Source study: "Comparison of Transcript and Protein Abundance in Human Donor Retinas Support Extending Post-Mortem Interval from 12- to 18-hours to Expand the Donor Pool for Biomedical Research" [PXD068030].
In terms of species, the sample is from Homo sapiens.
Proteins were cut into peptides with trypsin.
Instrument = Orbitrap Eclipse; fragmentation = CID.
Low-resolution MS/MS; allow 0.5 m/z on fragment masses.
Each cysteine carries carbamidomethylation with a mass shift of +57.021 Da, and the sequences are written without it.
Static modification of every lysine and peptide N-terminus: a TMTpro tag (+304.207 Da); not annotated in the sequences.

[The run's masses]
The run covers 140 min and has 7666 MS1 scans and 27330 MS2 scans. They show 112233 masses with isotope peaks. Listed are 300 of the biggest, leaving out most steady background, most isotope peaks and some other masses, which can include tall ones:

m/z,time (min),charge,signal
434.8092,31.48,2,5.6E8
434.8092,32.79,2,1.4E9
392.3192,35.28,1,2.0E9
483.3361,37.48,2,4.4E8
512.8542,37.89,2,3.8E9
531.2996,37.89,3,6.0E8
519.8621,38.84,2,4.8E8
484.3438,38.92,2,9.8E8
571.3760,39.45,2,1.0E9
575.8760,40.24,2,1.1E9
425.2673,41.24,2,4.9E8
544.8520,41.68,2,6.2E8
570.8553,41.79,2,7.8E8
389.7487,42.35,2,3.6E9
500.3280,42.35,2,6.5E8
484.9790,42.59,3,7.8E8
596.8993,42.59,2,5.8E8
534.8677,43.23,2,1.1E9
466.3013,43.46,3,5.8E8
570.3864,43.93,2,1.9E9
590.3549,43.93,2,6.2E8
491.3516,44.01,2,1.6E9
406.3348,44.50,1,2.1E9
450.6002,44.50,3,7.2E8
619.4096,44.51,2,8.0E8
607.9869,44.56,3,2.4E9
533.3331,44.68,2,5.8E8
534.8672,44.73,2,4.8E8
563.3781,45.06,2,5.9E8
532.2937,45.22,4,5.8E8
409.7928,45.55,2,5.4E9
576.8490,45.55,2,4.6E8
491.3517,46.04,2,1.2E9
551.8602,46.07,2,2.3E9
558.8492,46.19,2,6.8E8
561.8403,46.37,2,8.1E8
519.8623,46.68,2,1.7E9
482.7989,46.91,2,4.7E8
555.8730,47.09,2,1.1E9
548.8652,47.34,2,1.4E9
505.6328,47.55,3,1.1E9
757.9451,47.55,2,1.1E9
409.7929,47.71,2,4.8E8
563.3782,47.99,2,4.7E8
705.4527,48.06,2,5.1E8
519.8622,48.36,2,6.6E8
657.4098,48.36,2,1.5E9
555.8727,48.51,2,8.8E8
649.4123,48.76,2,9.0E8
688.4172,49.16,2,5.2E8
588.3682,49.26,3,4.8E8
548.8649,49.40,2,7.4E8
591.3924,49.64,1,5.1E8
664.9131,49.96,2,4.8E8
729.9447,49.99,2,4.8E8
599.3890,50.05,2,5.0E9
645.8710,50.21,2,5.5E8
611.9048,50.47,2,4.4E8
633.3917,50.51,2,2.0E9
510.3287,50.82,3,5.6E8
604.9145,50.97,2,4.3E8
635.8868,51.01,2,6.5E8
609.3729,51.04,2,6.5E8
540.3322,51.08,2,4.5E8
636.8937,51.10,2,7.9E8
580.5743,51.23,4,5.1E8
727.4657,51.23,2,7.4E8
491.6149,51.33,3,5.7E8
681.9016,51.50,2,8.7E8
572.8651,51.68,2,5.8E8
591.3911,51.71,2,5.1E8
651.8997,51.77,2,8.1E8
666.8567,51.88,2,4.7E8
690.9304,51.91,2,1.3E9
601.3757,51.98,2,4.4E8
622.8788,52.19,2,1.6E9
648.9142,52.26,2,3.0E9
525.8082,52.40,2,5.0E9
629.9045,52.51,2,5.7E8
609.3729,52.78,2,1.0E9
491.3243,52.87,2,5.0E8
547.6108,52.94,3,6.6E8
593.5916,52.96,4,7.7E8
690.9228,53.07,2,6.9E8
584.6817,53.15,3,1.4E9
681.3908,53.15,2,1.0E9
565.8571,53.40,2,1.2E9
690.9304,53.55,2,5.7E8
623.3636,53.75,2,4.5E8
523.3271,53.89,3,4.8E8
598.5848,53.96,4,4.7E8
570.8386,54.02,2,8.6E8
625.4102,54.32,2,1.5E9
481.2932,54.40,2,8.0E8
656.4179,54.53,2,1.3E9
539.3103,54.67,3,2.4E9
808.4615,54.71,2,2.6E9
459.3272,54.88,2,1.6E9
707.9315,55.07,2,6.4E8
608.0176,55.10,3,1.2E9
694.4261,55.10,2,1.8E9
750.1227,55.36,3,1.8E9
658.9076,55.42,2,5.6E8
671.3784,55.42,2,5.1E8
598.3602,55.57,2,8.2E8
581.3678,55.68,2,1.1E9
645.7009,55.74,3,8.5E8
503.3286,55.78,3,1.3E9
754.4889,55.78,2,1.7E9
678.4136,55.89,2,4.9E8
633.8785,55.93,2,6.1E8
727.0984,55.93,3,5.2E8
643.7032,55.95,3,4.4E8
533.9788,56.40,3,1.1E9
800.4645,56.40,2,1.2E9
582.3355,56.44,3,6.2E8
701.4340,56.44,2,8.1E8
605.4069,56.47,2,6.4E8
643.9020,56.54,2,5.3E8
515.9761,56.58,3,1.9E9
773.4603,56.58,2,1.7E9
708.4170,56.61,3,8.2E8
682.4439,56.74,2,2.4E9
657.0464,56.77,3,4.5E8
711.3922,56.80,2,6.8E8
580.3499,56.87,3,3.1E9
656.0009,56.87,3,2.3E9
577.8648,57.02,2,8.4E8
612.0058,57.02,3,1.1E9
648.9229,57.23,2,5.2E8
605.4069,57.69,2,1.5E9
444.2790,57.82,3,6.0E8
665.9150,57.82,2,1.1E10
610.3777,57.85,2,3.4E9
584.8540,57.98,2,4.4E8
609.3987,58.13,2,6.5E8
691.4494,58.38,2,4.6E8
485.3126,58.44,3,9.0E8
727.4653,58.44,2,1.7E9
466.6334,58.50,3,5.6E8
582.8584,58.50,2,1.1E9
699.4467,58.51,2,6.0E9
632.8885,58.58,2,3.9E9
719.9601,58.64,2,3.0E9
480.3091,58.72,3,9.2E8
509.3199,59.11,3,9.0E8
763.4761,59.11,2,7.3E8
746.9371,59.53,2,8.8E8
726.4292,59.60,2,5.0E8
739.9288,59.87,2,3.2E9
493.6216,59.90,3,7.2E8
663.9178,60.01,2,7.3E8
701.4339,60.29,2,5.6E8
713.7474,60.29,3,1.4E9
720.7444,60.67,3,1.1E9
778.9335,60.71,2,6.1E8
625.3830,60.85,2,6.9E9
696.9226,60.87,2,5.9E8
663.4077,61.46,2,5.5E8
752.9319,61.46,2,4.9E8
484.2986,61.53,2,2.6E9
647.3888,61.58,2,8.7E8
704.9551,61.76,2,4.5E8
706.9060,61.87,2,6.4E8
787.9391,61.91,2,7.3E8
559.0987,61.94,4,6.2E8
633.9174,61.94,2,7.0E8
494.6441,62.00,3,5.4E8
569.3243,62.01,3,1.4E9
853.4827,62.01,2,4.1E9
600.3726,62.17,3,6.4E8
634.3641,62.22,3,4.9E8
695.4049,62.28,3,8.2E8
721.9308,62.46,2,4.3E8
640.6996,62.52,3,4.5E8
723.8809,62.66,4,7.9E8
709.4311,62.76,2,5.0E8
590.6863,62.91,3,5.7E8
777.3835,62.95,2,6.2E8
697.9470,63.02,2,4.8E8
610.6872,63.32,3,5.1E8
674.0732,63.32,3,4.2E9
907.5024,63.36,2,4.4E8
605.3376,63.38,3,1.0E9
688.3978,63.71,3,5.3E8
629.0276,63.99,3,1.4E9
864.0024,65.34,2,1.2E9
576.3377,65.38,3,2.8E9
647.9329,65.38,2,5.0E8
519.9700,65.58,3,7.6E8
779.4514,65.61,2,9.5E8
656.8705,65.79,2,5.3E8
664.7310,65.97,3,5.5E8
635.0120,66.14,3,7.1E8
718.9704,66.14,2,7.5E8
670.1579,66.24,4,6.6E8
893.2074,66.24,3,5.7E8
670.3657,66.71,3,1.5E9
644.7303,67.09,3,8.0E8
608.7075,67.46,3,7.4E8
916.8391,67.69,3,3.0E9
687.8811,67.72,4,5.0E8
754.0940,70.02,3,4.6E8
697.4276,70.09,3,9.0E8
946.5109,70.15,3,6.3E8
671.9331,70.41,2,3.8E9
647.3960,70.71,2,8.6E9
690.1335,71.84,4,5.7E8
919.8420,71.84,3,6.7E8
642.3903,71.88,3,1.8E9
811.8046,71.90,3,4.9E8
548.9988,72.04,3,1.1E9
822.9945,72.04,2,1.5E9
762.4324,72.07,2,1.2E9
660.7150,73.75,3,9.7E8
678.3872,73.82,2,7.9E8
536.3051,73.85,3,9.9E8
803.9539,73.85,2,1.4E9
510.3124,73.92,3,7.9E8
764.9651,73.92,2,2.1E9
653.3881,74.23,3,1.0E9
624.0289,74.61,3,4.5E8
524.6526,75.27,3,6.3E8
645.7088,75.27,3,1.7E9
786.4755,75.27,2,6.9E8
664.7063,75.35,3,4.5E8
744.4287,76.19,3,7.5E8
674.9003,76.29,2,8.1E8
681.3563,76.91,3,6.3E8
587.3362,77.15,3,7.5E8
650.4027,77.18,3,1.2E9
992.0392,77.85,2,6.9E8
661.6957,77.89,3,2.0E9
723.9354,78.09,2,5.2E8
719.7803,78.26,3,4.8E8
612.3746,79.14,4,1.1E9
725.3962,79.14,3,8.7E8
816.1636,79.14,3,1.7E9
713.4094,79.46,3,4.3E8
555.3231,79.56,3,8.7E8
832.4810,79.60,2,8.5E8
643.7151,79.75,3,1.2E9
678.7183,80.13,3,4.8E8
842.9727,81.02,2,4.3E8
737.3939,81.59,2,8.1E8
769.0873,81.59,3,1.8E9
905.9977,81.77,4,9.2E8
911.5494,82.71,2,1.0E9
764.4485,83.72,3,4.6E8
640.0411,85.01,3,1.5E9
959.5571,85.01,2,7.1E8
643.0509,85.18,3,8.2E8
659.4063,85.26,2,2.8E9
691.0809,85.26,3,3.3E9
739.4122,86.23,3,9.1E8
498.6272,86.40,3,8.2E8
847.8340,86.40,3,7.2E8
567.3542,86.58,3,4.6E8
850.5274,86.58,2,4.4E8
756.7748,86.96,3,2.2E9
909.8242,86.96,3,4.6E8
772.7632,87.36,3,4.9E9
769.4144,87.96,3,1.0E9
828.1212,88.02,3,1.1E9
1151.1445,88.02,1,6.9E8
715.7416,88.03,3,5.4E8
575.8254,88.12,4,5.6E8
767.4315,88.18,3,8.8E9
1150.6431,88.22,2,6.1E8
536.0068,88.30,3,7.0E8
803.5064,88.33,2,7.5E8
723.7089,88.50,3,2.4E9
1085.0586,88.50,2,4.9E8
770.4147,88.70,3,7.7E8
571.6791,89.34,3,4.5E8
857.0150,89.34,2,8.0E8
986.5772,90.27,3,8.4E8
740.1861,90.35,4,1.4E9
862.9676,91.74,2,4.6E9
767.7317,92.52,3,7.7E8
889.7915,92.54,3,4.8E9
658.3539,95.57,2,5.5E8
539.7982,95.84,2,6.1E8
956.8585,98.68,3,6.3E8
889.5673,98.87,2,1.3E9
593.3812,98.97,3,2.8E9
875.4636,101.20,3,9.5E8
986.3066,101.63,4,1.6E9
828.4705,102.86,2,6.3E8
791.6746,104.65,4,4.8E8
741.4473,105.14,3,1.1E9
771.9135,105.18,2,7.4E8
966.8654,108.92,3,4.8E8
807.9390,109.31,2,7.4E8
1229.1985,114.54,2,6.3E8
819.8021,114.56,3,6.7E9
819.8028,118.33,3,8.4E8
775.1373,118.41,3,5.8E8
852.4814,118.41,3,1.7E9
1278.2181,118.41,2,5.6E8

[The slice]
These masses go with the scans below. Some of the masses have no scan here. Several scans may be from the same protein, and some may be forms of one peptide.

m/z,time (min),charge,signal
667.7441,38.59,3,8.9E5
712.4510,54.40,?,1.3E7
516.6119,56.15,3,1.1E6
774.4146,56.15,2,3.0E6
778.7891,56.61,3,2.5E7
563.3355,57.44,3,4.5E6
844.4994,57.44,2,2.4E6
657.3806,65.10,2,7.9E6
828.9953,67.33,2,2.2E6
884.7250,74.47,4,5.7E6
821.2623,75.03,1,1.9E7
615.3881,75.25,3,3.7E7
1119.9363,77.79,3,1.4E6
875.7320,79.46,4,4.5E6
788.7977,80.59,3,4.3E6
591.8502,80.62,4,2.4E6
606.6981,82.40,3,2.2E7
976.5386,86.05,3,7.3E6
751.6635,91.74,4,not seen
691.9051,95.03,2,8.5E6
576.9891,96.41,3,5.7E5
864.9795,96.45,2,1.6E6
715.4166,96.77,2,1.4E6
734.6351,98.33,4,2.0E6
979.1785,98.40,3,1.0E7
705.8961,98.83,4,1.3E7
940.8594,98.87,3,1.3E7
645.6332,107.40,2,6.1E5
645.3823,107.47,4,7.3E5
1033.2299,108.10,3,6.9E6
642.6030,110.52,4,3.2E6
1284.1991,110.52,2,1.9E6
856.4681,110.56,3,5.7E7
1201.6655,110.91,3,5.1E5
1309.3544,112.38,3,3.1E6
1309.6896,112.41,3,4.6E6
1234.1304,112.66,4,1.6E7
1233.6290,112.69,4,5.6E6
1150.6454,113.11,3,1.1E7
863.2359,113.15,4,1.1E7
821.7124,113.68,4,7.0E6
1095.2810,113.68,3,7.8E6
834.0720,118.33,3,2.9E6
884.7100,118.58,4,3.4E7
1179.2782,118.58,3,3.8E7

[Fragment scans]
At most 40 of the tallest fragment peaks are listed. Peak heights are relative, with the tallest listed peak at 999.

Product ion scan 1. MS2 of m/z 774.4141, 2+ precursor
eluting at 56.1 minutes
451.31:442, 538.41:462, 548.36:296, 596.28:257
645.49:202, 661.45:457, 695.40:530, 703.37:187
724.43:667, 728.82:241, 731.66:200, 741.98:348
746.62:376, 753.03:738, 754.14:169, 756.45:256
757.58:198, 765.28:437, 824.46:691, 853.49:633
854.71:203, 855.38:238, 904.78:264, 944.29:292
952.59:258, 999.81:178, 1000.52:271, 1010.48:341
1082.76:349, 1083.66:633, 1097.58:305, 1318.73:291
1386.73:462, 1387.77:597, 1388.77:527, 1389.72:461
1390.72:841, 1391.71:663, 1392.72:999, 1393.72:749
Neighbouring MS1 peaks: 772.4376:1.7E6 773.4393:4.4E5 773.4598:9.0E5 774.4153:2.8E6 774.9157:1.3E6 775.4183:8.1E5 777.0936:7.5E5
Interpreted peaks: y1+ 451.31, y2+ 538.41, b2+ 596.28, b3+ 695.40, y3+ 724.43, precursor-H2O++ 765.28, b4+ 824.46, y4+ 853.49, y5+ 952.59, b5+ 1010.48, y6+ 1083.66, b6+ 1097.58
Leading candidate: CMVEWSK (confident, 99%)
Source protein: Brefeldin A-inhibited guanine nucleotide-exchange protein 1 (ARFGEF1, Q9Y6D6) (or a close relative)

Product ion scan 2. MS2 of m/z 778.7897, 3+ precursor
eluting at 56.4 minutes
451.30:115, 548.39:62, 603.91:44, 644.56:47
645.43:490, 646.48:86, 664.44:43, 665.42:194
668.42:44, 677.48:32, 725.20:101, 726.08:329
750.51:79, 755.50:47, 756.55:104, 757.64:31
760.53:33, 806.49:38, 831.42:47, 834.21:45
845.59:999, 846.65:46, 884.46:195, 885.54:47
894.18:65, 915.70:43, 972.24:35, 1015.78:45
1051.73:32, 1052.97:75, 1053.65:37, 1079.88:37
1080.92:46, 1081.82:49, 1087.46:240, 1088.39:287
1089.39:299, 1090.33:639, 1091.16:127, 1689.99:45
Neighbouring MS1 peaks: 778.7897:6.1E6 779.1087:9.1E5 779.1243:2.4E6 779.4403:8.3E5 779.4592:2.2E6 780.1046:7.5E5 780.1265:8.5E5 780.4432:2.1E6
Interpreted peaks: y1+ 451.30, y2+ 548.39, y5++ 603.91, y3+ 645.43, y3+ isotope 646.48, b3+ 668.42, y6++ 677.48, y7++ 726.08, b4+ 755.50, y4-H2O+ 756.55, y4-H2O+ isotope 757.64, y9++ 834.21, b9++ 845.59, b5+ 884.46, b5+ isotope 885.54, b10++ 894.18, y10++ 915.70, y11++ 972.24, b9+ 1689.99
Leading candidate: SLYSEPFKEPPK (confident, 99%)
Source protein: Microtubule-associated protein 6 (MAP6, Q96JE9)

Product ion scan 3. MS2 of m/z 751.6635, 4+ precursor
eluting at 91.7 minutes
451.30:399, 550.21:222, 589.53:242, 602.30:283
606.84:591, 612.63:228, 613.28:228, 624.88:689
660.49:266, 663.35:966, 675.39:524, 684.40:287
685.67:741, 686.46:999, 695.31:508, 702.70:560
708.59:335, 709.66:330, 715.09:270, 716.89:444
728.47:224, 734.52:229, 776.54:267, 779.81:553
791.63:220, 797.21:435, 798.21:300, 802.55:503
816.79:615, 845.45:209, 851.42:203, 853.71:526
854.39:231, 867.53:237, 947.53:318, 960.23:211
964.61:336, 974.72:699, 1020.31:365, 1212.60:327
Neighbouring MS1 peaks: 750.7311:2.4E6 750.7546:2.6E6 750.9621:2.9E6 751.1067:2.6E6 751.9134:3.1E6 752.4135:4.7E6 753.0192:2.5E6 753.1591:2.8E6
Interpreted peaks: b3+ 602.30, y5+ 613.28, y6+ 684.40, y12++ 686.46, y7+ 797.21, b12++ 816.79, y15++ 851.42, b6+ 964.61, y18++ 1020.31
Leading candidate: AILFSQPLQITDTQQGCIAPVELR via the M+1 peak (fairly confident, 90%)
Source protein: NHL repeat-containing protein 2 (NHLRC2, Q8NBF2)

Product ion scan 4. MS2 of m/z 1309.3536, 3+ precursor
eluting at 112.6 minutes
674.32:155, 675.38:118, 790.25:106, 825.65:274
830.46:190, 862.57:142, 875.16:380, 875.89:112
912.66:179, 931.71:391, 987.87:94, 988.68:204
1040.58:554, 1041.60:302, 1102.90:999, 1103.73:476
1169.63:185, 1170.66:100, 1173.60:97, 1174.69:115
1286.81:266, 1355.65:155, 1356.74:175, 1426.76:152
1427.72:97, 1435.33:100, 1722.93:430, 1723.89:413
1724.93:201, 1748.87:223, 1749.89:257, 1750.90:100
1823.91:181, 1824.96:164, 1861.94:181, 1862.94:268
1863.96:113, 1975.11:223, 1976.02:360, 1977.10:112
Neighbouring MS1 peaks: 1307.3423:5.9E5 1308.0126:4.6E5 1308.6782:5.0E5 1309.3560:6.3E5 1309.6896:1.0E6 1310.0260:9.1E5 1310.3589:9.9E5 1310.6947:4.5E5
Interpreted peaks: y8+ 674.32, b12++ 825.65, y10+ 830.46, b13++ 875.16, y20++ 912.66, b14++ 931.71, y12+ 1040.58, y12+ isotope 1041.60, y13+ 1169.63, y13+ isotope 1170.66, b8+ 1173.60, y25++ 1174.69, y15+ 1355.65, y16+ 1426.76, y16+ isotope 1427.72, y19+ 1722.93, y19+ isotope 1723.89, b13+ 1748.87, b13+ isotope 1749.89, y20+ 1823.91, y20+ isotope 1824.96, b14+ 1861.94, b15+ 1975.11
Leading candidate: GLDYYTGVIYEAVLLQTPAQAGEEPLGVGSVAAGGR (fairly confident, 90%)
Source protein: Histidine--tRNA ligase, cytoplasmic (HARS1, P12081)

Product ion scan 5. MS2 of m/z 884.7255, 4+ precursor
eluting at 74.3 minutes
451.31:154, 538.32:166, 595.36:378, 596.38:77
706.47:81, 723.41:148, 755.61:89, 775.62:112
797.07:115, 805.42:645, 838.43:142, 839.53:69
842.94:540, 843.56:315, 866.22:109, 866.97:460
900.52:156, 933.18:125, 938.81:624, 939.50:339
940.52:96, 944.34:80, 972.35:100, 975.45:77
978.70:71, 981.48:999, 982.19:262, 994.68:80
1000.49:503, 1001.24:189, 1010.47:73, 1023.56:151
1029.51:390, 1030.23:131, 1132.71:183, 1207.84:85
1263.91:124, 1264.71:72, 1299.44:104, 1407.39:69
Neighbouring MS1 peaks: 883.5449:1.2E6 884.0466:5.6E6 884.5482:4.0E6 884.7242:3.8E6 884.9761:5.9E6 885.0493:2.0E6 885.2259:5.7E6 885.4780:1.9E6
Interpreted peaks: y1+ 451.31, y2+ 538.32, y3+ 595.36, y3+ isotope 596.38, y4-NH3+ 706.47, y4+ 723.41, b12++ 797.07, b20+++ 805.42, y5+ 838.43, y5+ isotope 839.53, b21+++ 842.94, y6+ 939.50, y6+ isotope 940.52, y16++ 972.35, b25+++ 981.48, b26+++ 1000.49, y7+ 1010.47, b27+++ 1029.51, b21++ 1263.91, b22++ 1299.44, b24++ 1407.39
Leading candidate: VANDNAPEHALRPGFLSTFALATDQGSK (fairly confident, 90%)
Source protein: Ragulator complex protein LAMTOR3 (LAMTOR3, Q9UHA4)

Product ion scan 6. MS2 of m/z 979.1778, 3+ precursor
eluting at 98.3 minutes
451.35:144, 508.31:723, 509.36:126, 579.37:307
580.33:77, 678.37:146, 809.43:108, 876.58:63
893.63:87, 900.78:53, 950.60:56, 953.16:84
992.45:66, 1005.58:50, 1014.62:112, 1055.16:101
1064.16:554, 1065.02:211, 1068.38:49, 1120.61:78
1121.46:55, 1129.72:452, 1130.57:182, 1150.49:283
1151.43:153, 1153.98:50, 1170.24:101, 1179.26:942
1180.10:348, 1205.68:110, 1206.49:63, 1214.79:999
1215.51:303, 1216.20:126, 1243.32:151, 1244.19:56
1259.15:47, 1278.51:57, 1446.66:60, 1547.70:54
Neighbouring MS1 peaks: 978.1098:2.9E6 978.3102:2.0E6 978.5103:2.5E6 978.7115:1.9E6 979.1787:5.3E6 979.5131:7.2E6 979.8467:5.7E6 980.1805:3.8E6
Interpreted peaks: y1+ 451.35, y2+ 508.31, y2+ isotope 509.36, y3+ 579.37, y3+ isotope 580.33, y4+ 678.37, y5+ 809.43, b14++ 876.58, y14++ 893.63, b6+ 992.45, b16-H2O++ 1005.58, b16++ 1014.62, b17-H2O++ 1055.16, b17++ 1064.16, b18-H2O++ 1120.61, b18++ 1129.72, b8+ 1150.49, b8+ isotope 1151.43, b19-H2O++ 1170.24, b19++ 1179.26, b20-H2O++ 1205.68, b20++ 1214.79, b21++ 1243.32, b11+ 1446.66, b12+ 1547.70
Leading candidate: LDICGEGTPQATGFFEVMVAGK (fairly confident, 90%)
Source protein: Selenoprotein W (SELENOW, P63302)

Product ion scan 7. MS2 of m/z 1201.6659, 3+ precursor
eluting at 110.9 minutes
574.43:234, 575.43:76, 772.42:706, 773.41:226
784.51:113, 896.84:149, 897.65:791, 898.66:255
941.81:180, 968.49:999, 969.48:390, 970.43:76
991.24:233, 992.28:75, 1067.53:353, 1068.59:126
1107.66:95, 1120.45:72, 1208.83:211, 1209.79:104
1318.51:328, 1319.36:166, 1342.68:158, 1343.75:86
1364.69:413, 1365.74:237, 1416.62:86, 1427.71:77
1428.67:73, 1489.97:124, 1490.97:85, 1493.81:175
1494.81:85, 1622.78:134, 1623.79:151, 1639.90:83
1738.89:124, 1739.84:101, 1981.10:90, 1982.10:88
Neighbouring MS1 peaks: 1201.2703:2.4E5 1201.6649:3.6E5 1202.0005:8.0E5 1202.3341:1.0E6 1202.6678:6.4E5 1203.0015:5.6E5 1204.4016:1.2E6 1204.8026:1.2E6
Interpreted peaks: b3+ 574.43, b3+ isotope 575.43, y6+ 772.42, y6+ isotope 773.41, b5+ 784.51, b6+ 897.65, b6+ isotope 898.66, b16++ 941.81, y8+ 968.49, y8+ isotope 969.48, b17++ 991.24, y9+ 1067.53, y9+ isotope 1068.59, b8+ 1107.66, b19++ 1120.45, b9+ 1208.83, b9+ isotope 1209.79, b23++ 1318.51, y12+ 1364.69, y12+ isotope 1365.74, b25++ 1416.62, b12+ 1489.97, b12+ isotope 1490.97, y13+ 1493.81, y13+ isotope 1494.81, y14+ 1622.78, y14+ isotope 1623.79, b17+ 1981.10, b17+ isotope 1982.10
Leading candidate: LGVPLLPLTPAIYTGAVEEPAEVPVPEQGWR (fairly confident, 90%)
Source protein: Malonate--CoA ligase ACSF3, mitochondrial (ACSF3, Q4G176)

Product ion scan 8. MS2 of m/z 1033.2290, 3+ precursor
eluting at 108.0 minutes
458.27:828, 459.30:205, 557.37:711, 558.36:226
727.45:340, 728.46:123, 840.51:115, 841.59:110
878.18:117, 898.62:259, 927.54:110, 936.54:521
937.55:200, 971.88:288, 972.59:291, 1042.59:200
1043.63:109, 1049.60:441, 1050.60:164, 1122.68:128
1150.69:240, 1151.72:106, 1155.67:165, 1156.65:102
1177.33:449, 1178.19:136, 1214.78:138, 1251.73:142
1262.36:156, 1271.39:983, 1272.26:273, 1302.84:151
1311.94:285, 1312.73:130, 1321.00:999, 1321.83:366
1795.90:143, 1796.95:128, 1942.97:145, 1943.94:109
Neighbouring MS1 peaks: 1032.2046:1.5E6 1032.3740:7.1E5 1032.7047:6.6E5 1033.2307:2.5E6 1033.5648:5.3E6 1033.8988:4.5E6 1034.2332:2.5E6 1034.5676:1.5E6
Interpreted peaks: y4+ 458.27, y4+ isotope 459.30, y5+ 557.37, y5+ isotope 558.36, y7+ 727.45, y7+ isotope 728.46, y8+ 840.51, b14++ 898.62, y9+ 927.54, b6+ 936.54, b6+ isotope 937.55, b15++ 971.88, y10+ 1042.59, y10+ isotope 1043.63, b7+ 1049.60, b7+ isotope 1050.60, a8+ or y21-NH3++ 1122.68, b8+ 1150.69, b8+ isotope 1151.72, y11+ 1155.67, y11+ isotope 1156.65, b19-H2O++ 1177.33, b20++ 1214.78, b9+ 1251.73, b21-H2O++ 1262.36, b21++ 1271.39, y12+ 1302.84, b22-H2O++ 1311.94, b22++ 1321.00, b14+ 1795.90, b14+ isotope 1796.95, b15+ 1942.97, b15+ isotope 1943.94
Leading candidate: FGLNTVLTTDNSDLFIN[+0.9840]SIGIVPSVR (fairly confident, 90%)
Source protein: Prenylcysteine oxidase 1 (PCYOX1, Q9UHG3)

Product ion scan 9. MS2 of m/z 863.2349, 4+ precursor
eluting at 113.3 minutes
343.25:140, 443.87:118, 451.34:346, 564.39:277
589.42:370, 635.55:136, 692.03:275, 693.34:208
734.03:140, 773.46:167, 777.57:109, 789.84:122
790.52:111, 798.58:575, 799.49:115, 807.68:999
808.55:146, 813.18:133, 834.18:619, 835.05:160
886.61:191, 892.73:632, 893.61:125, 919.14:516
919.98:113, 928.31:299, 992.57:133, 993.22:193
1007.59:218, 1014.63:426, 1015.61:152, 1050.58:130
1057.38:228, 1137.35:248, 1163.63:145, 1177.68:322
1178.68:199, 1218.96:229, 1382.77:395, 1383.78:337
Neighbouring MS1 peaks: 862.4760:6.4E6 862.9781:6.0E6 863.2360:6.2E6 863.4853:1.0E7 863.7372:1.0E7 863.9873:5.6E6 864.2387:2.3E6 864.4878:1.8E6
Interpreted peaks: b5++ 443.87, y1+ 451.34, y2+ 564.39, b7++ 589.42, y3+ 693.34, b9++ 734.03, b4+ 773.46, b10++ or y12-H2O++ 798.58, y12++ 807.68, b5+ 886.61, y14++ 892.73, b13++ 919.14, y15++ 928.31, y16++ 992.57, y6+ 1007.59, b6+ 1014.63, b6+ isotope 1015.61, y17++ 1057.38, y18++ 1137.35, b7+ 1177.68, b7+ isotope 1178.68, y19++ 1218.96
Leading candidate: LLNQLQYCEEAGIPLVAIIGEQELK (confident, 99%)
Source protein: Histidine--tRNA ligase, cytoplasmic (HARS1, P12081)

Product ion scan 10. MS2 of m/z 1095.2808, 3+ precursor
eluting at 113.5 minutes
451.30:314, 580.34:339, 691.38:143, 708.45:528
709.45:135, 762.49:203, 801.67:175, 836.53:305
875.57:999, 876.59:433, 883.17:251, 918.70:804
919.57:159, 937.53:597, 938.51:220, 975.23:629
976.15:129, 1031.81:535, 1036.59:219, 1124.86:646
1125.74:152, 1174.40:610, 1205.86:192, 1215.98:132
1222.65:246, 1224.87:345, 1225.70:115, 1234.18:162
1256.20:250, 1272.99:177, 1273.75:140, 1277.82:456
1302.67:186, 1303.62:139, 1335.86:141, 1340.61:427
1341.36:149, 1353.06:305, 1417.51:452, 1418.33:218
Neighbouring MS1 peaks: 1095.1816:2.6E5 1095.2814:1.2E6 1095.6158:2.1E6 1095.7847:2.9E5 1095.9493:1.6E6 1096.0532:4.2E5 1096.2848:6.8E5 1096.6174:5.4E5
Interpreted peaks: y1+ 451.30, y2+ 580.34, y3-NH3+ 691.38, y3+ 708.45, y3+ isotope 709.45, b5+ 762.49, b13++ 801.67, y4+ 836.53, b6+ 875.57, b6+ isotope 876.59, b14++ 883.17, b15++ 918.70, y5+ 937.53, y5+ isotope 938.51, b16++ 975.23, b17++ 1031.81, y6+ 1036.59, b19++ 1124.86, b20++ 1174.40, y8+ 1222.65, b21++ 1224.87, y9+ 1335.86, b23++ 1353.06, b24++ 1417.51
Leading candidate: SLSGLLPAQTSLEYALLDAVTQQEK (fairly confident, 90%)
Source protein: NHL repeat-containing protein 2 (NHLRC2, Q8NBF2)

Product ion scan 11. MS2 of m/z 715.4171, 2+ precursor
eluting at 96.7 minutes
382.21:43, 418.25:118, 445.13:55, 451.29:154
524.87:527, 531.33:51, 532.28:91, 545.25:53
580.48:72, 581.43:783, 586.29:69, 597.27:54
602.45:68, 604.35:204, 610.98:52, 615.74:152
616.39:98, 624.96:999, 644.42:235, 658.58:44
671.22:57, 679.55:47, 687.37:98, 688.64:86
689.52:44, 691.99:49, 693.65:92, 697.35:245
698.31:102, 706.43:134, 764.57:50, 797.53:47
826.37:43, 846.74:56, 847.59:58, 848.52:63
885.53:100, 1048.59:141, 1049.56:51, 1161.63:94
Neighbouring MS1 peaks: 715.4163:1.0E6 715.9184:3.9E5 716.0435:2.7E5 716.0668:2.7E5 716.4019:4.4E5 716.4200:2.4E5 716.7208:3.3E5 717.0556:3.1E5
Interpreted peaks: y3+ 382.21, b1+ 418.25, y4+ 545.25, b3-H2O+ 586.29, b3+ 604.35, y5+ 616.39, precursor-H2O++ 706.43, y7+ 826.37, b6+ 885.53, b7+ 1048.59, b7+ isotope 1049.56, b8+ 1161.63
Leading candidate: ISVLPAYLSY (fairly confident, 90%)
Source protein: Cleavage and polyadenylation specificity factor subunit 1 (CPSF1, Q10570)

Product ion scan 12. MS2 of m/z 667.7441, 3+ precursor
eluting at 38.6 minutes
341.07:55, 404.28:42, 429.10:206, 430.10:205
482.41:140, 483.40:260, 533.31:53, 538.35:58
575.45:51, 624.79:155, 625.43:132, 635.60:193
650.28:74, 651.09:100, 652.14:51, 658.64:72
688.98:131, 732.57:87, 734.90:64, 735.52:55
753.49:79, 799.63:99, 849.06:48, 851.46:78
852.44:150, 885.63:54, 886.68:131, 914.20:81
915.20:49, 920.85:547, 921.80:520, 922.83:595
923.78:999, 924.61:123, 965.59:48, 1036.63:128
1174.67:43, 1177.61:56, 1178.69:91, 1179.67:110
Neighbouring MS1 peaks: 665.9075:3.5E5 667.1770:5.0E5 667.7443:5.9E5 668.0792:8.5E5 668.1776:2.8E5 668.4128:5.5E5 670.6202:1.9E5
Interpreted peaks: b1+ 404.28, b3++ 483.40, b2+ 533.31, y2+ 538.35, b5++ 575.45, b6++ 624.79, y3+ 625.43, b7++ 688.98, b8++ 732.57, y8++ 734.90, y4+ 753.49, y9++ 799.63, y5+ 852.44, b3+ 965.59, y7+ 1036.63
Leading candidate: VEKPSVQSSK (confident, 99%)
Source protein: Microtubule-associated protein 6 (MAP6, Q96JE9)

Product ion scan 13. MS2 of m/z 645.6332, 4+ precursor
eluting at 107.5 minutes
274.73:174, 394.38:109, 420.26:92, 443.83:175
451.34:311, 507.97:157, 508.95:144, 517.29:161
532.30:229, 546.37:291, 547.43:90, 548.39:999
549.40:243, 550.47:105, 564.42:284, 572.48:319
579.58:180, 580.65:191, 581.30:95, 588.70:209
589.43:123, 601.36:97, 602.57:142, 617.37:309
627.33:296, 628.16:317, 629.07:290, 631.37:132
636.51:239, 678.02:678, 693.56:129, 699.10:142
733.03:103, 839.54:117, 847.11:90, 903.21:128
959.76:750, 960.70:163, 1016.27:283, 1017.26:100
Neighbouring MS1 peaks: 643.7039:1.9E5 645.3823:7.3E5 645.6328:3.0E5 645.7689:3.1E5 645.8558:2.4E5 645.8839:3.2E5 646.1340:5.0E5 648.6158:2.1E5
Interpreted peaks: y2++ 274.73, y1+ 451.34, y2+ 548.39, y2+ isotope 549.40, b8++ 572.48, b10++ 693.56, y11++ 847.11, b13++ 903.21, b14++ 959.76, b15++ 1016.27
Leading candidate: AAQVLVQELEQYQLLPK via the M+1 peak (tentative, 60%); other (tentative, 40%)
Source protein: Bromodomain and WD repeat-containing protein 1 (BRWD1, Q9NSI6), if the peptide is right

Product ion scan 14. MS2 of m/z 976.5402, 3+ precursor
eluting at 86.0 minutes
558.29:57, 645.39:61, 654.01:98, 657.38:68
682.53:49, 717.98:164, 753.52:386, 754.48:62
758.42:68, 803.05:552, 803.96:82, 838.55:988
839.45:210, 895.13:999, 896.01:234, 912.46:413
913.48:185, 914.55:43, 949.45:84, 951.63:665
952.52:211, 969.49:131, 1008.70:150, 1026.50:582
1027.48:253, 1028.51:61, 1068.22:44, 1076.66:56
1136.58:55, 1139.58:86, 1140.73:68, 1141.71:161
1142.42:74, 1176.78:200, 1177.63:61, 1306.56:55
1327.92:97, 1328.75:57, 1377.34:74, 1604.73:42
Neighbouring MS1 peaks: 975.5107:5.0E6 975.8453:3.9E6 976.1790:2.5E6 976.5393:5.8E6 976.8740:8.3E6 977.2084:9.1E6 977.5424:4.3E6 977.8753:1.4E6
Interpreted peaks: y5+ 558.29, y6+ 657.38, b12++ 717.98, b13++ 753.52, y7+ 758.42, b14++ 803.05, b15++ 838.55, b16++ 895.13, y9+ 912.46, y9+ isotope 913.48, b17++ 951.63, y10+ 969.49, b19++ 1008.70, y11+ 1026.50, y11+ isotope 1027.48, b21-H2O++ 1076.66, b22++ 1136.58, y12+ 1139.58, y12+ isotope 1140.73, b23-H2O++ 1176.78, b10+ 1306.56, b26++ 1327.92, b27++ 1377.34, b14+ 1604.73
Leading candidate: GM[+15.9949]GSGQLQNLGAAVAILGGPGTVQGVVR (fairly confident, 90%)
Source protein: Copper chaperone for superoxide dismutase (CCS, O14618)

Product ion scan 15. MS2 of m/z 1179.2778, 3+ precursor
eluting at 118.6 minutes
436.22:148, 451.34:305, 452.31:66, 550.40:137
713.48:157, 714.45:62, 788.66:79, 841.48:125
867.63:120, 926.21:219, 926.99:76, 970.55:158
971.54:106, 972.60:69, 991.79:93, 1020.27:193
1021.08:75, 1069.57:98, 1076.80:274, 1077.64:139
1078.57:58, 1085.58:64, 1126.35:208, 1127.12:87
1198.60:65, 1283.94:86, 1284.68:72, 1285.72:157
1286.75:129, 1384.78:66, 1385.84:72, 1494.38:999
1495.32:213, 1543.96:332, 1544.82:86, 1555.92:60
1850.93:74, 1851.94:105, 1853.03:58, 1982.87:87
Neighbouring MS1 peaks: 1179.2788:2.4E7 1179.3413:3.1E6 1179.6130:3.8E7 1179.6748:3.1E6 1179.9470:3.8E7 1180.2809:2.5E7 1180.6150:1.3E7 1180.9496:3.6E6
Interpreted peaks: b1+ 436.22, y1+ 451.34, y1+ isotope 452.31, y2+ 550.40, y3+ 713.48, y3+ isotope 714.45, y4+ 841.48, b14-H2O++ 867.63, b15++ 926.21, y5+ 970.55, y5+ isotope 971.54, b16++ 991.79, b17++ 1020.27, y6+ 1069.57, b18++ 1076.80, b8+ 1085.58, b19++ 1126.35, y7+ 1198.60, b22++ 1283.94, y8+ 1285.72, y8+ isotope 1286.75, y9+ 1384.78, y9+ isotope 1385.84, b15+ 1850.93, b15+ isotope 1851.94
Leading candidate: MPDGPVALEESYSAVMGIVSEVEQYVK (confident, 99%)
Source protein: Cytoplasmic dynein 1 heavy chain 1 (DYNC1H1, Q14204)

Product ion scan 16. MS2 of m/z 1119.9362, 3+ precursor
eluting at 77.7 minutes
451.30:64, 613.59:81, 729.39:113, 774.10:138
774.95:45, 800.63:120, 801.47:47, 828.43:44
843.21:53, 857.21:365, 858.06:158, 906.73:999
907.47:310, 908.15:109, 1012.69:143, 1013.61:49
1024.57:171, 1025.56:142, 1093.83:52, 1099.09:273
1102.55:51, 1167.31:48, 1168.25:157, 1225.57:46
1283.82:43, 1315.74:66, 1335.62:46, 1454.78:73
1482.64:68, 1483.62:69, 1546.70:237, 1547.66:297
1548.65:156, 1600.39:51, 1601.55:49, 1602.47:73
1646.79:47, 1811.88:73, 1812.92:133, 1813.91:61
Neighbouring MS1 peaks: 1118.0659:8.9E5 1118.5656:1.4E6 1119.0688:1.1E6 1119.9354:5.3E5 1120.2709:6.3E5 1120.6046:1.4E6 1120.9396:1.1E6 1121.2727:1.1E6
Interpreted peaks: y1+ 451.30, b5++ 613.59, y3+ 729.39, y10++ 774.10, b8++ 800.63, y4+ 828.43, b9++ 857.21, b10++ 906.73, b12++ 1012.69, y6+ 1024.57, y6+ isotope 1025.56, b5+ 1225.57, y10+ 1546.70, b10+ 1811.88
Leading candidate: MDLEKPNYIVPDYM[+15.9949]PVVYDK (confident, 99%)
Source protein: Cytoplasmic dynein 1 heavy chain 1 (DYNC1H1, Q14204)

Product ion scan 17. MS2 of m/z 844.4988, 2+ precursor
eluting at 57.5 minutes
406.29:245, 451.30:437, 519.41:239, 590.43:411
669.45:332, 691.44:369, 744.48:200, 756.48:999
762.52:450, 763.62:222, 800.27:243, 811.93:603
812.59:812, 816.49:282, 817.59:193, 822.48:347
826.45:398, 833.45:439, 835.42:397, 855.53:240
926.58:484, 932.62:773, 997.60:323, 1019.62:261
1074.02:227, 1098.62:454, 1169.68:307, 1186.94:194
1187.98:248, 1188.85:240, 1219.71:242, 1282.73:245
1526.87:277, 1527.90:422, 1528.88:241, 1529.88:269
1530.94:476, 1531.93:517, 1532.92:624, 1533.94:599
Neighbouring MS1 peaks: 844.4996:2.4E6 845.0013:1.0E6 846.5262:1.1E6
Interpreted peaks: b1+ 406.29, y1+ 451.30, b2+ 519.41, b3+ 590.43, y3+ 669.45, b4+ 691.44, b5-H2O+ 744.48, y4+ 756.48, b5+ 762.52, b5+ isotope 763.62, b6-NH3+ 816.49, b6-NH3+ isotope 817.59, b6+ 833.45, precursor-H2O++ 835.42, y5+ 855.53, y6+ 926.58, b7+ 932.62, y7+ 997.60, b8+ 1019.62, y8+ 1098.62, y9+ 1169.68, b10-H2O+ 1219.71, y10+ 1282.73
Leading candidate: TLATAAVSSMK (confident, 99%)
Source protein: Gamma-adducin (ADD3, Q9UEY8)

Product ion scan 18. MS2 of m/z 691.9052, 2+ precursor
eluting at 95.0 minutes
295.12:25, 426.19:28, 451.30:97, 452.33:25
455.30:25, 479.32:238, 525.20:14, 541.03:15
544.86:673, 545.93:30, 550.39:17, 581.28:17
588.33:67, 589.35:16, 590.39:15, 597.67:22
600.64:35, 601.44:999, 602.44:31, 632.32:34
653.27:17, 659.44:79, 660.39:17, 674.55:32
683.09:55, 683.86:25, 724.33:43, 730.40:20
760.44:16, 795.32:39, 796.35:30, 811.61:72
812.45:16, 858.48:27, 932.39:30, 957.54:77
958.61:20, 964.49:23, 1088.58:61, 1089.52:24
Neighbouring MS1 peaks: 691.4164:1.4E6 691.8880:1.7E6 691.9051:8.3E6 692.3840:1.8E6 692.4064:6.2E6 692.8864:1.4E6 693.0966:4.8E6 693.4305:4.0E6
Interpreted peaks: y2+ 295.12, y3+ 426.19, b3+ 659.44, b3+ isotope 660.39, y6+ 724.33, b4+ 730.40, b5+ 858.48, b6+ 957.54, b6+ isotope 958.61, b7+ 1088.58, b7+ isotope 1089.52
Leading candidate: QLIAQVMLY (fairly confident, 90%)
Source protein: Cytoplasmic dynein 1 heavy chain 1 (DYNC1H1, Q14204)

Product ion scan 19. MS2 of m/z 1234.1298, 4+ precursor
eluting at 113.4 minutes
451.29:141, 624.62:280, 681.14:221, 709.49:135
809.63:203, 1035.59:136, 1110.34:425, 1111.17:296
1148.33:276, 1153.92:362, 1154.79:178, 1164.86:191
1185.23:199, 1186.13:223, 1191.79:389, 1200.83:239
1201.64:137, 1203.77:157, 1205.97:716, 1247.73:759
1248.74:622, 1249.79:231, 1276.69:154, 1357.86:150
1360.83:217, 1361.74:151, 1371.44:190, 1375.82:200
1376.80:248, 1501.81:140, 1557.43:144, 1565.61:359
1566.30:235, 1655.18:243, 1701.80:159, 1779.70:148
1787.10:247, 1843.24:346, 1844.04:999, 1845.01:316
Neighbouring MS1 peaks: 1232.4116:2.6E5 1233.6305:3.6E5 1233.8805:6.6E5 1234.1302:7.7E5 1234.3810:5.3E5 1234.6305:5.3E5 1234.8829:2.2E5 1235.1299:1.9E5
Interpreted peaks: y1+ 451.29, y8++ 624.62, y9++ 681.14, y3+ 709.49, b5+ or b12++ 809.63, b7+ 1035.59, b17++ 1110.34, y28+++ 1148.33, y19++ 1164.86, y8+ 1247.73, y8+ isotope 1248.74, b9+ 1276.69, y9+ 1360.83, y9+ isotope 1361.74, b10+ 1375.82, b24++ 1565.61, b31++ 1843.24
Leading candidate: FNAGDLLQIVNQDDANWWQACHVEGGSAGLIPSQLLEEK via the M+2 peak (tentative, 50%); FNAGDLLQIVN[+0.9840]QDDANWWQACHVEGGSAGLIPSQLLEEK via the M+1 peak (doubtful, 15%); FNAGDLLQIVNQDDAN[+0.9840]WWQACHVEGGSAGLIPSQLLEEK via the M+1 peak (doubtful, 10%); other (doubtful, 25%)
The 1 Da shift has two readings: isotope or deamidation.
Source protein: MAGUK p55 subfamily member 2 (MPP2, Q14168), if the peptide is right

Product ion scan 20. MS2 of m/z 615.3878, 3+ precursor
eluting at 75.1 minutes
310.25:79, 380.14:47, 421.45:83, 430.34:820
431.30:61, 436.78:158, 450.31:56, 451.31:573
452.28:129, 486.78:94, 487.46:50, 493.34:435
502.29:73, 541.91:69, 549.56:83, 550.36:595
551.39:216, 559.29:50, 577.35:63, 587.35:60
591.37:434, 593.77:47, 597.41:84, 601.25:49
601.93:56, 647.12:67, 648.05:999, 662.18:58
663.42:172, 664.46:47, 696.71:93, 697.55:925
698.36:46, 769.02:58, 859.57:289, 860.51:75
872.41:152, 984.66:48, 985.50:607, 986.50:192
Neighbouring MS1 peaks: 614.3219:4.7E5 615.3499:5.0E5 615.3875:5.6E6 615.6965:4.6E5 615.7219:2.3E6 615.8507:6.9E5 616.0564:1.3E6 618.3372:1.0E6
Interpreted peaks: y5++ 430.34, b5++ 436.78, y1+ 451.31, y1+ isotope 452.28, y6++ 486.78, b6++ 493.34, b7++ 541.91, y2+ 550.36, y2+ isotope 551.39, b8++ 591.37, b9++ 648.05, b3+ 662.18, y3+ 663.42, y3+ isotope 664.46, b10++ 697.55, y5+ 859.57, y5+ isotope 860.51, b5+ 872.41, b6+ 985.50, b6+ isotope 986.50
Leading candidate: NQDPILPVLVK (confident, 99%)
Source protein: Microtubule-associated protein 6 (MAP6, Q96JE9)

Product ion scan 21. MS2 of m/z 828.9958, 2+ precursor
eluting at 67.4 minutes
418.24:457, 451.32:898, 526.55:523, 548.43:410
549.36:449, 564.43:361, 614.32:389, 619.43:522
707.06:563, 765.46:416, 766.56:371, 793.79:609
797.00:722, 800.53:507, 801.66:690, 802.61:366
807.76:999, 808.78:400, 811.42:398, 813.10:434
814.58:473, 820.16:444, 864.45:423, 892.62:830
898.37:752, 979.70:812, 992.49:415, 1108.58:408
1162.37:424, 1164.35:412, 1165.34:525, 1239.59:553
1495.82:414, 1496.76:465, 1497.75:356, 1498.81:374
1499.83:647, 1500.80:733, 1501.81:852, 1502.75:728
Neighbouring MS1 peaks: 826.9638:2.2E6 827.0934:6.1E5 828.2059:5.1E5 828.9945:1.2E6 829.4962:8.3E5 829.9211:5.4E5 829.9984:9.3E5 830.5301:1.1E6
Interpreted peaks: b1+ 418.24, y1+ 451.32, b2+ 549.36, y2+ 564.43, b4+ 765.46, precursor-H2O++ 820.16, b5+ 864.45, y5+ 892.62, b6+ 992.49, y7+ 1108.58, y8+ 1239.59
Leading candidate: LMSEVQTLK (confident, 99%)
Source protein: Tax1-binding protein 1 (TAX1BP1, Q86VP1)

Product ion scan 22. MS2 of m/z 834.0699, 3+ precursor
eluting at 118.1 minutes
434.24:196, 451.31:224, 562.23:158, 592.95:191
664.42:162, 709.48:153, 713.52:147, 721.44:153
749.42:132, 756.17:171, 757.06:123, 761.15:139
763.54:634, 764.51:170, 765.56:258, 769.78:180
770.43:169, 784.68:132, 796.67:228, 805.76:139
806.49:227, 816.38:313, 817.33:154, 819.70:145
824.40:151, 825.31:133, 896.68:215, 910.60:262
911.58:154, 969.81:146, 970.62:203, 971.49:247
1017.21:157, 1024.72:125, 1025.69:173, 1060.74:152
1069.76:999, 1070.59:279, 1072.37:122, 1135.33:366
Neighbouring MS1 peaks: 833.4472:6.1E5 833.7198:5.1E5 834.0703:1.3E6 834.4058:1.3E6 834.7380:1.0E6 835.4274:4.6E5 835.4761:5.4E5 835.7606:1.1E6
Interpreted peaks: y4+ 434.24, y5+ 562.23, b3+ 664.42, y6+ 709.48, b4+ 763.54, b4+ isotope 764.51, b10++ 765.56, y7+ 824.40, b12++ 896.68, b5+ 910.60, b5+ isotope 911.58, y8+ 971.49, b6+ 1024.72, b15-H2O++ 1060.74, b15++ 1069.76, y9+ 1072.37, b16++ 1135.33
Leading candidate: FVLVFNCDETFDFQAMGR (confident, 99%)
Source protein: Cytoplasmic dynein 1 heavy chain 1 (DYNC1H1, Q14204)

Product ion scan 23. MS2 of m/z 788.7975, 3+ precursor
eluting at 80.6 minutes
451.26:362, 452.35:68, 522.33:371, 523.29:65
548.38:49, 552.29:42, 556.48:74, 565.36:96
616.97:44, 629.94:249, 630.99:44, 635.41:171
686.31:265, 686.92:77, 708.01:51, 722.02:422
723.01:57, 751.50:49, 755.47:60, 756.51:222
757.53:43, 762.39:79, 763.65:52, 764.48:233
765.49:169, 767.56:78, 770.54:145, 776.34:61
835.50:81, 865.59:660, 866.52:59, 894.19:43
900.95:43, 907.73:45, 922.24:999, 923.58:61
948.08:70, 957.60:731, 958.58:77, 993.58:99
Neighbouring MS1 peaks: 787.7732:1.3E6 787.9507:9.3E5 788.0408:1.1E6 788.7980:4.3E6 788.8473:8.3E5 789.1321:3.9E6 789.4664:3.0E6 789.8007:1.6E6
Interpreted peaks: y1+ 451.26, y1+ isotope 452.35, y2+ 522.33, y2+ isotope 523.29, b7++ 565.36, b8++ 629.94, y3+ 635.41, b9++ 686.31, b10++ 722.02, b4+ 751.50, b11-H2O++ 756.51, y4+ 764.48, y5+ 835.50, b13++ 865.59, b14++ 922.24, b15++ 957.60, y7+ 993.58
Leading candidate: IAVYHLQELASAELAK (confident, 99%)
Source protein: Zinc finger protein 512 (ZNF512, Q96ME7)

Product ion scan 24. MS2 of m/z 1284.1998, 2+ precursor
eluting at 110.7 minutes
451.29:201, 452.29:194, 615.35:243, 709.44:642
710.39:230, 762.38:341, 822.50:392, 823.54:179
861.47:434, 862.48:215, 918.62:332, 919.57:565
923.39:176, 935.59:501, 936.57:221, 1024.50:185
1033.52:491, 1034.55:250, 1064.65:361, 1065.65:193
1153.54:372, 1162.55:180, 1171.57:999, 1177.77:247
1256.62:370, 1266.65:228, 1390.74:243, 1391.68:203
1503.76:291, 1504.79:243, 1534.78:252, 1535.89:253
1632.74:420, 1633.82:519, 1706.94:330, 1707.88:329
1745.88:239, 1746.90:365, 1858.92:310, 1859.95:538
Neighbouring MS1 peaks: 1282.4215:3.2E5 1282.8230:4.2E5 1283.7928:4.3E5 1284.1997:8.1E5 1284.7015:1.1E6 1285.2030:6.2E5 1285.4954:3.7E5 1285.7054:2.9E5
Interpreted peaks: y1+ 451.29, b1+ 452.29, b2+ 615.35, y4+ 709.44, y4+ isotope 710.39, b3+ 762.38, y5+ 822.50, y5+ isotope 823.54, b4+ 861.47, b4+ isotope 862.48, b5+ 918.62, y6+ 935.59, y6+ isotope 936.57, b6+ 1033.52, b6+ isotope 1034.55, y7+ 1064.65, y7+ isotope 1065.65, b7+ 1162.55, y8+ 1177.77, b9+ 1390.74, b9+ isotope 1391.68, b10+ 1503.76, b10+ isotope 1504.79, y11+ 1534.78, y11+ isotope 1535.89, b11+ 1632.74, b11+ isotope 1633.82, y13+ 1706.94, y13+ isotope 1707.88, b12+ 1745.88, b13+ 1858.92
Leading candidate: FYFVGDEDLLEIIGNSK (confident, 99%)
Source protein: Cytoplasmic dynein 1 heavy chain 1 (DYNC1H1, Q14204)

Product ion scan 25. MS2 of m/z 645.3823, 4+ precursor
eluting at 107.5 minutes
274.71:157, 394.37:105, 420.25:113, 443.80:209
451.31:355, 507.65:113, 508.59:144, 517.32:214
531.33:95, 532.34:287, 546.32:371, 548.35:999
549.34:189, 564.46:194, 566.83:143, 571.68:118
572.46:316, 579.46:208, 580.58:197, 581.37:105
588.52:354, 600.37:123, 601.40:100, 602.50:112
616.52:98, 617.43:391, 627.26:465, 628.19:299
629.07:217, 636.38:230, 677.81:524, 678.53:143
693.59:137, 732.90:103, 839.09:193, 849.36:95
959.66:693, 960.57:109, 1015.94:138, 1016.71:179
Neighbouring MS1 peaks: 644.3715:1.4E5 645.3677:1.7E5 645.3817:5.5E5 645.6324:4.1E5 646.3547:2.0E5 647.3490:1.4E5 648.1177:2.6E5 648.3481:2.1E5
Interpreted peaks: y2++ 274.71, y1+ 451.31, y2-NH3+ 531.33, y2+ 548.35, y2+ isotope 549.34, b8++ 572.46, b10++ 693.59, b12++ 839.09, b14++ 959.66, b15++ 1015.94
Leading candidate: AAQVLVQELEQYQLLPK (tentative, 60%); other (tentative, 40%)
Source protein: Bromodomain and WD repeat-containing protein 1 (BRWD1, Q9NSI6), if the peptide is right

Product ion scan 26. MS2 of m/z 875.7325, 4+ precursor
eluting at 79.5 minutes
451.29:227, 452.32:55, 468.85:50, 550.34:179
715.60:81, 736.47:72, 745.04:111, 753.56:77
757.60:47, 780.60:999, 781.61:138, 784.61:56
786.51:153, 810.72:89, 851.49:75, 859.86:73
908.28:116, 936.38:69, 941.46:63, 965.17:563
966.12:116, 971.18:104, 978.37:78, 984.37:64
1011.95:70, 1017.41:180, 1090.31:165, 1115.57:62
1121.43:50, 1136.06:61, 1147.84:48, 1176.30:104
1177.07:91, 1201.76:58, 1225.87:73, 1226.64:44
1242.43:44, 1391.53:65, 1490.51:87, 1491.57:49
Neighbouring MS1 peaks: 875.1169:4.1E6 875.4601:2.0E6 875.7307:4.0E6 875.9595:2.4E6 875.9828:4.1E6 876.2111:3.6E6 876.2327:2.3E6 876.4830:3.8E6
Interpreted peaks: y1+ 451.29, y1+ isotope 452.32, y2+ 550.34, y4+ 736.47, b8++ 745.04, b9++ 780.60, y11++ 786.51, y5+ 851.49, b12++ 908.28, b13++ 965.17, y15++ 971.18, b5-H2O+ 1115.57
Leading candidate: KPADLQNLAPGTNPPFMTFDGEVK (fairly confident, 90%)
Source protein: Chloride intracellular channel protein 6 (CLIC6, Q96NY7)

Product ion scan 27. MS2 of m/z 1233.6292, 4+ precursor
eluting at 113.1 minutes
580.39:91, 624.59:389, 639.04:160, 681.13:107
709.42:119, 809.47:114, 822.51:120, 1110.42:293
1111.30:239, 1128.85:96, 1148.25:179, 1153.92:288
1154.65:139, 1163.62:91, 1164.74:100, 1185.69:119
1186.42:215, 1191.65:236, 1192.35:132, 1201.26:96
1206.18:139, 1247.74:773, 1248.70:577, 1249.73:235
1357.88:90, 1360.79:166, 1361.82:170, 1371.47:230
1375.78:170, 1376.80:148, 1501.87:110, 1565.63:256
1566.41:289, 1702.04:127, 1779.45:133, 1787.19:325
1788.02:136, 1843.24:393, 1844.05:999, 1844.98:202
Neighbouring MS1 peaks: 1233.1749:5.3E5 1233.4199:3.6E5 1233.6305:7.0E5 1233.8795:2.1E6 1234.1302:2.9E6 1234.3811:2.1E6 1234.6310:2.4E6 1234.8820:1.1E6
Interpreted peaks: y2+ 580.39, y8++ 624.59, y9++ 681.13, y3+ 709.42, b5+ 809.47, y4+ 822.51, y28+++ 1148.25, b8+ 1163.62, y19++ 1164.74, y29+++ 1186.42, y8+ 1247.74, y8+ isotope 1248.70, y9+ 1360.79, y9+ isotope 1361.82, b10+ 1375.78, b10+ isotope 1376.80, b24++ 1565.63, b31++ 1843.24
Leading candidate: FNAGDLLQIVNQDDANWWQACHVEGGSAGLIPSQLLEEK (fairly confident, 90%)
Source protein: MAGUK p55 subfamily member 2 (MPP2, Q14168)

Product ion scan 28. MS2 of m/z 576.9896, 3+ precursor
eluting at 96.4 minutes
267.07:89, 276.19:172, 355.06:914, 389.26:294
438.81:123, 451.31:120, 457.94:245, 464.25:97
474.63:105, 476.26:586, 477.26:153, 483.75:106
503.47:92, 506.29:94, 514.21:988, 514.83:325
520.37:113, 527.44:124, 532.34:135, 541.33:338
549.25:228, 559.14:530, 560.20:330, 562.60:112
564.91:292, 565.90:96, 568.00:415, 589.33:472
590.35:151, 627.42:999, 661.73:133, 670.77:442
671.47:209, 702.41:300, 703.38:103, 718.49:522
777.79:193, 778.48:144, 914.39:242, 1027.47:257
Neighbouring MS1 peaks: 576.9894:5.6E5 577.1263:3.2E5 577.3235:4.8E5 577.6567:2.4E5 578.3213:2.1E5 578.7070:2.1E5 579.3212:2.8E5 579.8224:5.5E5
Interpreted peaks: y2+ 276.19, y3+ 389.26, y4+ 476.26, y4+ isotope 477.26, b6++ 514.21, y10-H2O++ 564.91, y5+ 589.33, y5+ isotope 590.35, b8++ 627.42, b9++ 670.77, y6+ 702.41, y6+ isotope 703.38, b10-H2O++ 718.49, b11++ 777.79, b5+ 914.39, b6+ 1027.47
Leading candidate: MFSDEILLSLTR (confident, 99%)
Source protein: Protein O-glucosyltransferase 3 (POGLUT3, Q7Z4H8)

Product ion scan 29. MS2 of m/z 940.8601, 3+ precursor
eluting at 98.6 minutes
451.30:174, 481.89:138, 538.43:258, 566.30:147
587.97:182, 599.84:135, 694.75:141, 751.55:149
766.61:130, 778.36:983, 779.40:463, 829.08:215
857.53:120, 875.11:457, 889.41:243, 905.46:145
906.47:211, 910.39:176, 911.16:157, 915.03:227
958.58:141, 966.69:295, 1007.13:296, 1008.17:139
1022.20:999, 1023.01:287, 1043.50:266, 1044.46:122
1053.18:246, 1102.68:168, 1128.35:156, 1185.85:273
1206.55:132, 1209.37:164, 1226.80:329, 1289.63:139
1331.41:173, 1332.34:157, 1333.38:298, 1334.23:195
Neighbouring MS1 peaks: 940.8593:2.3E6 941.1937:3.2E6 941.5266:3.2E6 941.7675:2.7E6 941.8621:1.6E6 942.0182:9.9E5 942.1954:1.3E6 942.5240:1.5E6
Interpreted peaks: y1+ 451.30, y2+ 566.30, b11++ 694.75, b12++ 751.55, y10++ 766.61, y4+ 778.36, y4+ isotope 779.40, b14++ or y5-NH3+ 889.41, b6+ 905.46, y5+ 906.47, b16++ 1022.20, y6+ 1043.50, y6+ isotope 1044.46, b18++ 1128.35, b19++ 1185.85, y7+ 1206.55, y19++ 1209.37, b10+ 1289.63
Leading candidate: VTGLTEGLVDVILYHQPDDK (confident, 99%)
Source protein: a variant or close relative of Heterogeneous nuclear ribonucleoprotein R (HNRNPR, O43390)

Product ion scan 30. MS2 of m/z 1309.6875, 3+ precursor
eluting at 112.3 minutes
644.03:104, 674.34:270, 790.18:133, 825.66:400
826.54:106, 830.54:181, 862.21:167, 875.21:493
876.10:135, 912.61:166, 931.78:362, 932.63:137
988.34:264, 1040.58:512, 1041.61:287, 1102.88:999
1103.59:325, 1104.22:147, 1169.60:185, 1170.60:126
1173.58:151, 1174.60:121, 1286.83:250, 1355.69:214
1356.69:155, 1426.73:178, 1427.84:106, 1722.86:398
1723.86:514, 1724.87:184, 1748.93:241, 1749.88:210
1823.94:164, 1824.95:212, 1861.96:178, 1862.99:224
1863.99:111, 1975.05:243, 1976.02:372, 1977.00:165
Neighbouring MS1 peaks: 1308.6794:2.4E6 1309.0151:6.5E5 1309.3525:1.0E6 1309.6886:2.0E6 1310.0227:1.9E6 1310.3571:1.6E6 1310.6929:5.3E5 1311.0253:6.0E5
Interpreted peaks: b9++ 644.03, y8+ 674.34, b12++ 825.66, y10+ 830.54, y19++ 862.21, b13++ 875.21, y20++ 912.61, b14++ 931.78, y12+ 1040.58, y12+ isotope 1041.61, b17++ 1102.88, y13+ 1169.60, y13+ isotope 1170.60, b8+ 1173.58, y15+ 1355.69, y15+ isotope 1356.69, y16+ 1426.73, y16+ isotope 1427.84, y19+ 1722.86, y19+ isotope 1723.86, b13+ 1748.93, b13+ isotope 1749.88, y20+ 1823.94, y20+ isotope 1824.95, b14+ 1861.96, b14+ isotope 1862.99, b15+ 1975.05
Leading candidate: GLDYYTGVIYEAVLLQTPAQAGEEPLGVGSVAAGGR via the M+1 peak (fairly confident, 85%); other (doubtful, 15%)
Source protein: Histidine--tRNA ligase, cytoplasmic (HARS1, P12081)

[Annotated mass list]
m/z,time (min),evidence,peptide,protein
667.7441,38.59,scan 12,VEKPSVQSSK,MAP6
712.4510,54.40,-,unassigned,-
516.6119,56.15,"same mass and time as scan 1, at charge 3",CMVEWSK,ARFGEF1 (or a close relative)
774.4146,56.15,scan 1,CMVEWSK,ARFGEF1 (or a close relative)
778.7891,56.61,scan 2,SLYSEPFKEPPK,MAP6
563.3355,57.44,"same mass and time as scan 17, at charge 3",TLATAAVSSMK,ADD3
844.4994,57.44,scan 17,TLATAAVSSMK,ADD3
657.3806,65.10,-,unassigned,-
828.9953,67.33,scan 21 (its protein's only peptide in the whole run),LMSEVQTLK,TAX1BP1 (rests on one peptide)
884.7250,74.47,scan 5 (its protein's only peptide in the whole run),VANDNAPEHALRPGFLSTFALATDQGSK,LAMTOR3 (rests on one peptide)
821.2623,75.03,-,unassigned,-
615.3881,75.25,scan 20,NQDPILPVLVK,MAP6
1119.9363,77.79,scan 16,MDLEKPNYIVPDYM[+15.9949]PVVYDK,DYNC1H1
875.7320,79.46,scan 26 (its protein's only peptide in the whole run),KPADLQNLAPGTNPPFMTFDGEVK,CLIC6 (rests on one peptide)
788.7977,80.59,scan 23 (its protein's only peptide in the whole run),IAVYHLQELASAELAK,ZNF512 (rests on one peptide)
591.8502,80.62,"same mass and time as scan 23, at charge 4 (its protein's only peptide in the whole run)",IAVYHLQELASAELAK,ZNF512 (rests on one peptide)
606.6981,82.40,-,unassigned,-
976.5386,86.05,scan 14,GM[+15.9949]GSGQLQNLGAAVAILGGPGTVQGVVR,CCS
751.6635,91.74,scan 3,AILFSQPLQITDTQQGCIAPVELR via the M+1 peak,NHLRC2
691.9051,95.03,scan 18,QLIAQVMLY,DYNC1H1
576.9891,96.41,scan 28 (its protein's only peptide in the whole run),MFSDEILLSLTR,POGLUT3 (rests on one peptide)
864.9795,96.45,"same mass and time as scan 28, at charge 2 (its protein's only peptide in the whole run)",MFSDEILLSLTR,POGLUT3 (rests on one peptide)
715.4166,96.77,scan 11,ISVLPAYLSY,CPSF1
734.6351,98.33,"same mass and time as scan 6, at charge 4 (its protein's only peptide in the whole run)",LDICGEGTPQATGFFEVMVAGK,SELENOW (rests on one peptide)
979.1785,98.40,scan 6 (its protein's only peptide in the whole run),LDICGEGTPQATGFFEVMVAGK,SELENOW (rests on one peptide)
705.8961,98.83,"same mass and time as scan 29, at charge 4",VTGLTEGLVDVILYHQPDDK,a variant or close relative of HNRNPR
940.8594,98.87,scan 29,VTGLTEGLVDVILYHQPDDK,a variant or close relative of HNRNPR
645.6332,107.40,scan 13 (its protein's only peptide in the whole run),AAQVLVQELEQYQLLPK via the M+1 peak (uncertain),"BRWD1, if the peptide is right (rests on one peptide)"
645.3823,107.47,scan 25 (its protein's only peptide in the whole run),AAQVLVQELEQYQLLPK (uncertain),"BRWD1, if the peptide is right (rests on one peptide)"
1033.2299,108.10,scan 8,FGLNTVLTTDNSDLFIN[+0.9840]SIGIVPSVR,PCYOX1
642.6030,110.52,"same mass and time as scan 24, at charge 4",FYFVGDEDLLEIIGNSK,DYNC1H1
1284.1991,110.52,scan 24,FYFVGDEDLLEIIGNSK,DYNC1H1
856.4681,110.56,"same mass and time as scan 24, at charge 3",FYFVGDEDLLEIIGNSK,DYNC1H1
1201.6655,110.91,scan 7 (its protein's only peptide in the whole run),LGVPLLPLTPAIYTGAVEEPAEVPVPEQGWR,ACSF3 (rests on one peptide)
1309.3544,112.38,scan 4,GLDYYTGVIYEAVLLQTPAQAGEEPLGVGSVAAGGR,HARS1
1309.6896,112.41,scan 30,GLDYYTGVIYEAVLLQTPAQAGEEPLGVGSVAAGGR via the M+1 peak,HARS1
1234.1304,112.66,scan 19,FNAGDLLQIVNQDDANWWQACHVEGGSAGLIPSQLLEEK via the M+2 peak (uncertain),"MPP2, if the peptide is right"
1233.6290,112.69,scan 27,FNAGDLLQIVNQDDANWWQACHVEGGSAGLIPSQLLEEK,MPP2
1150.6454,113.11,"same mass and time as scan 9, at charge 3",LLNQLQYCEEAGIPLVAIIGEQELK,HARS1
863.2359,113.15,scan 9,LLNQLQYCEEAGIPLVAIIGEQELK,HARS1
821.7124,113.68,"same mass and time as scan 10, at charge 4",SLSGLLPAQTSLEYALLDAVTQQEK,NHLRC2
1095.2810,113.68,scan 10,SLSGLLPAQTSLEYALLDAVTQQEK,NHLRC2
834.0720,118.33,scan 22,FVLVFNCDETFDFQAMGR,DYNC1H1
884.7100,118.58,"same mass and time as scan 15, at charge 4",MPDGPVALEESYSAVMGIVSEVEQYVK,DYNC1H1
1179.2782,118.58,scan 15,MPDGPVALEESYSAVMGIVSEVEQYVK,DYNC1H1

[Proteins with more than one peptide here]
- Scans 2, 12 and 20: 3 peptides of Microtubule-associated protein 6 (MAP6, Q96JE9). These scans cover residues 362-383 and 715-725 of its 813 residues.
- Scans 3 and 10: 2 peptides of NHL repeat-containing protein 2 (NHLRC2, Q8NBF2). These scans cover residues 10-34 and 700-723 of its 726 residues.
- Scans 4, 9 and 30: 2 peptides of Histidine--tRNA ligase, cytoplasmic (HARS1, P12081). These scans cover residues 327-362 and 448-472 of its 509 residues.
- Scans 15, 16, 18, 22 and 24: 5 peptides of Cytoplasmic dynein 1 heavy chain 1 (DYNC1H1, Q14204). These scans cover residues 1026-1052, 1629-1645, 1926-1943, 2047-2055 and 3113-3132 of its 4646 residues.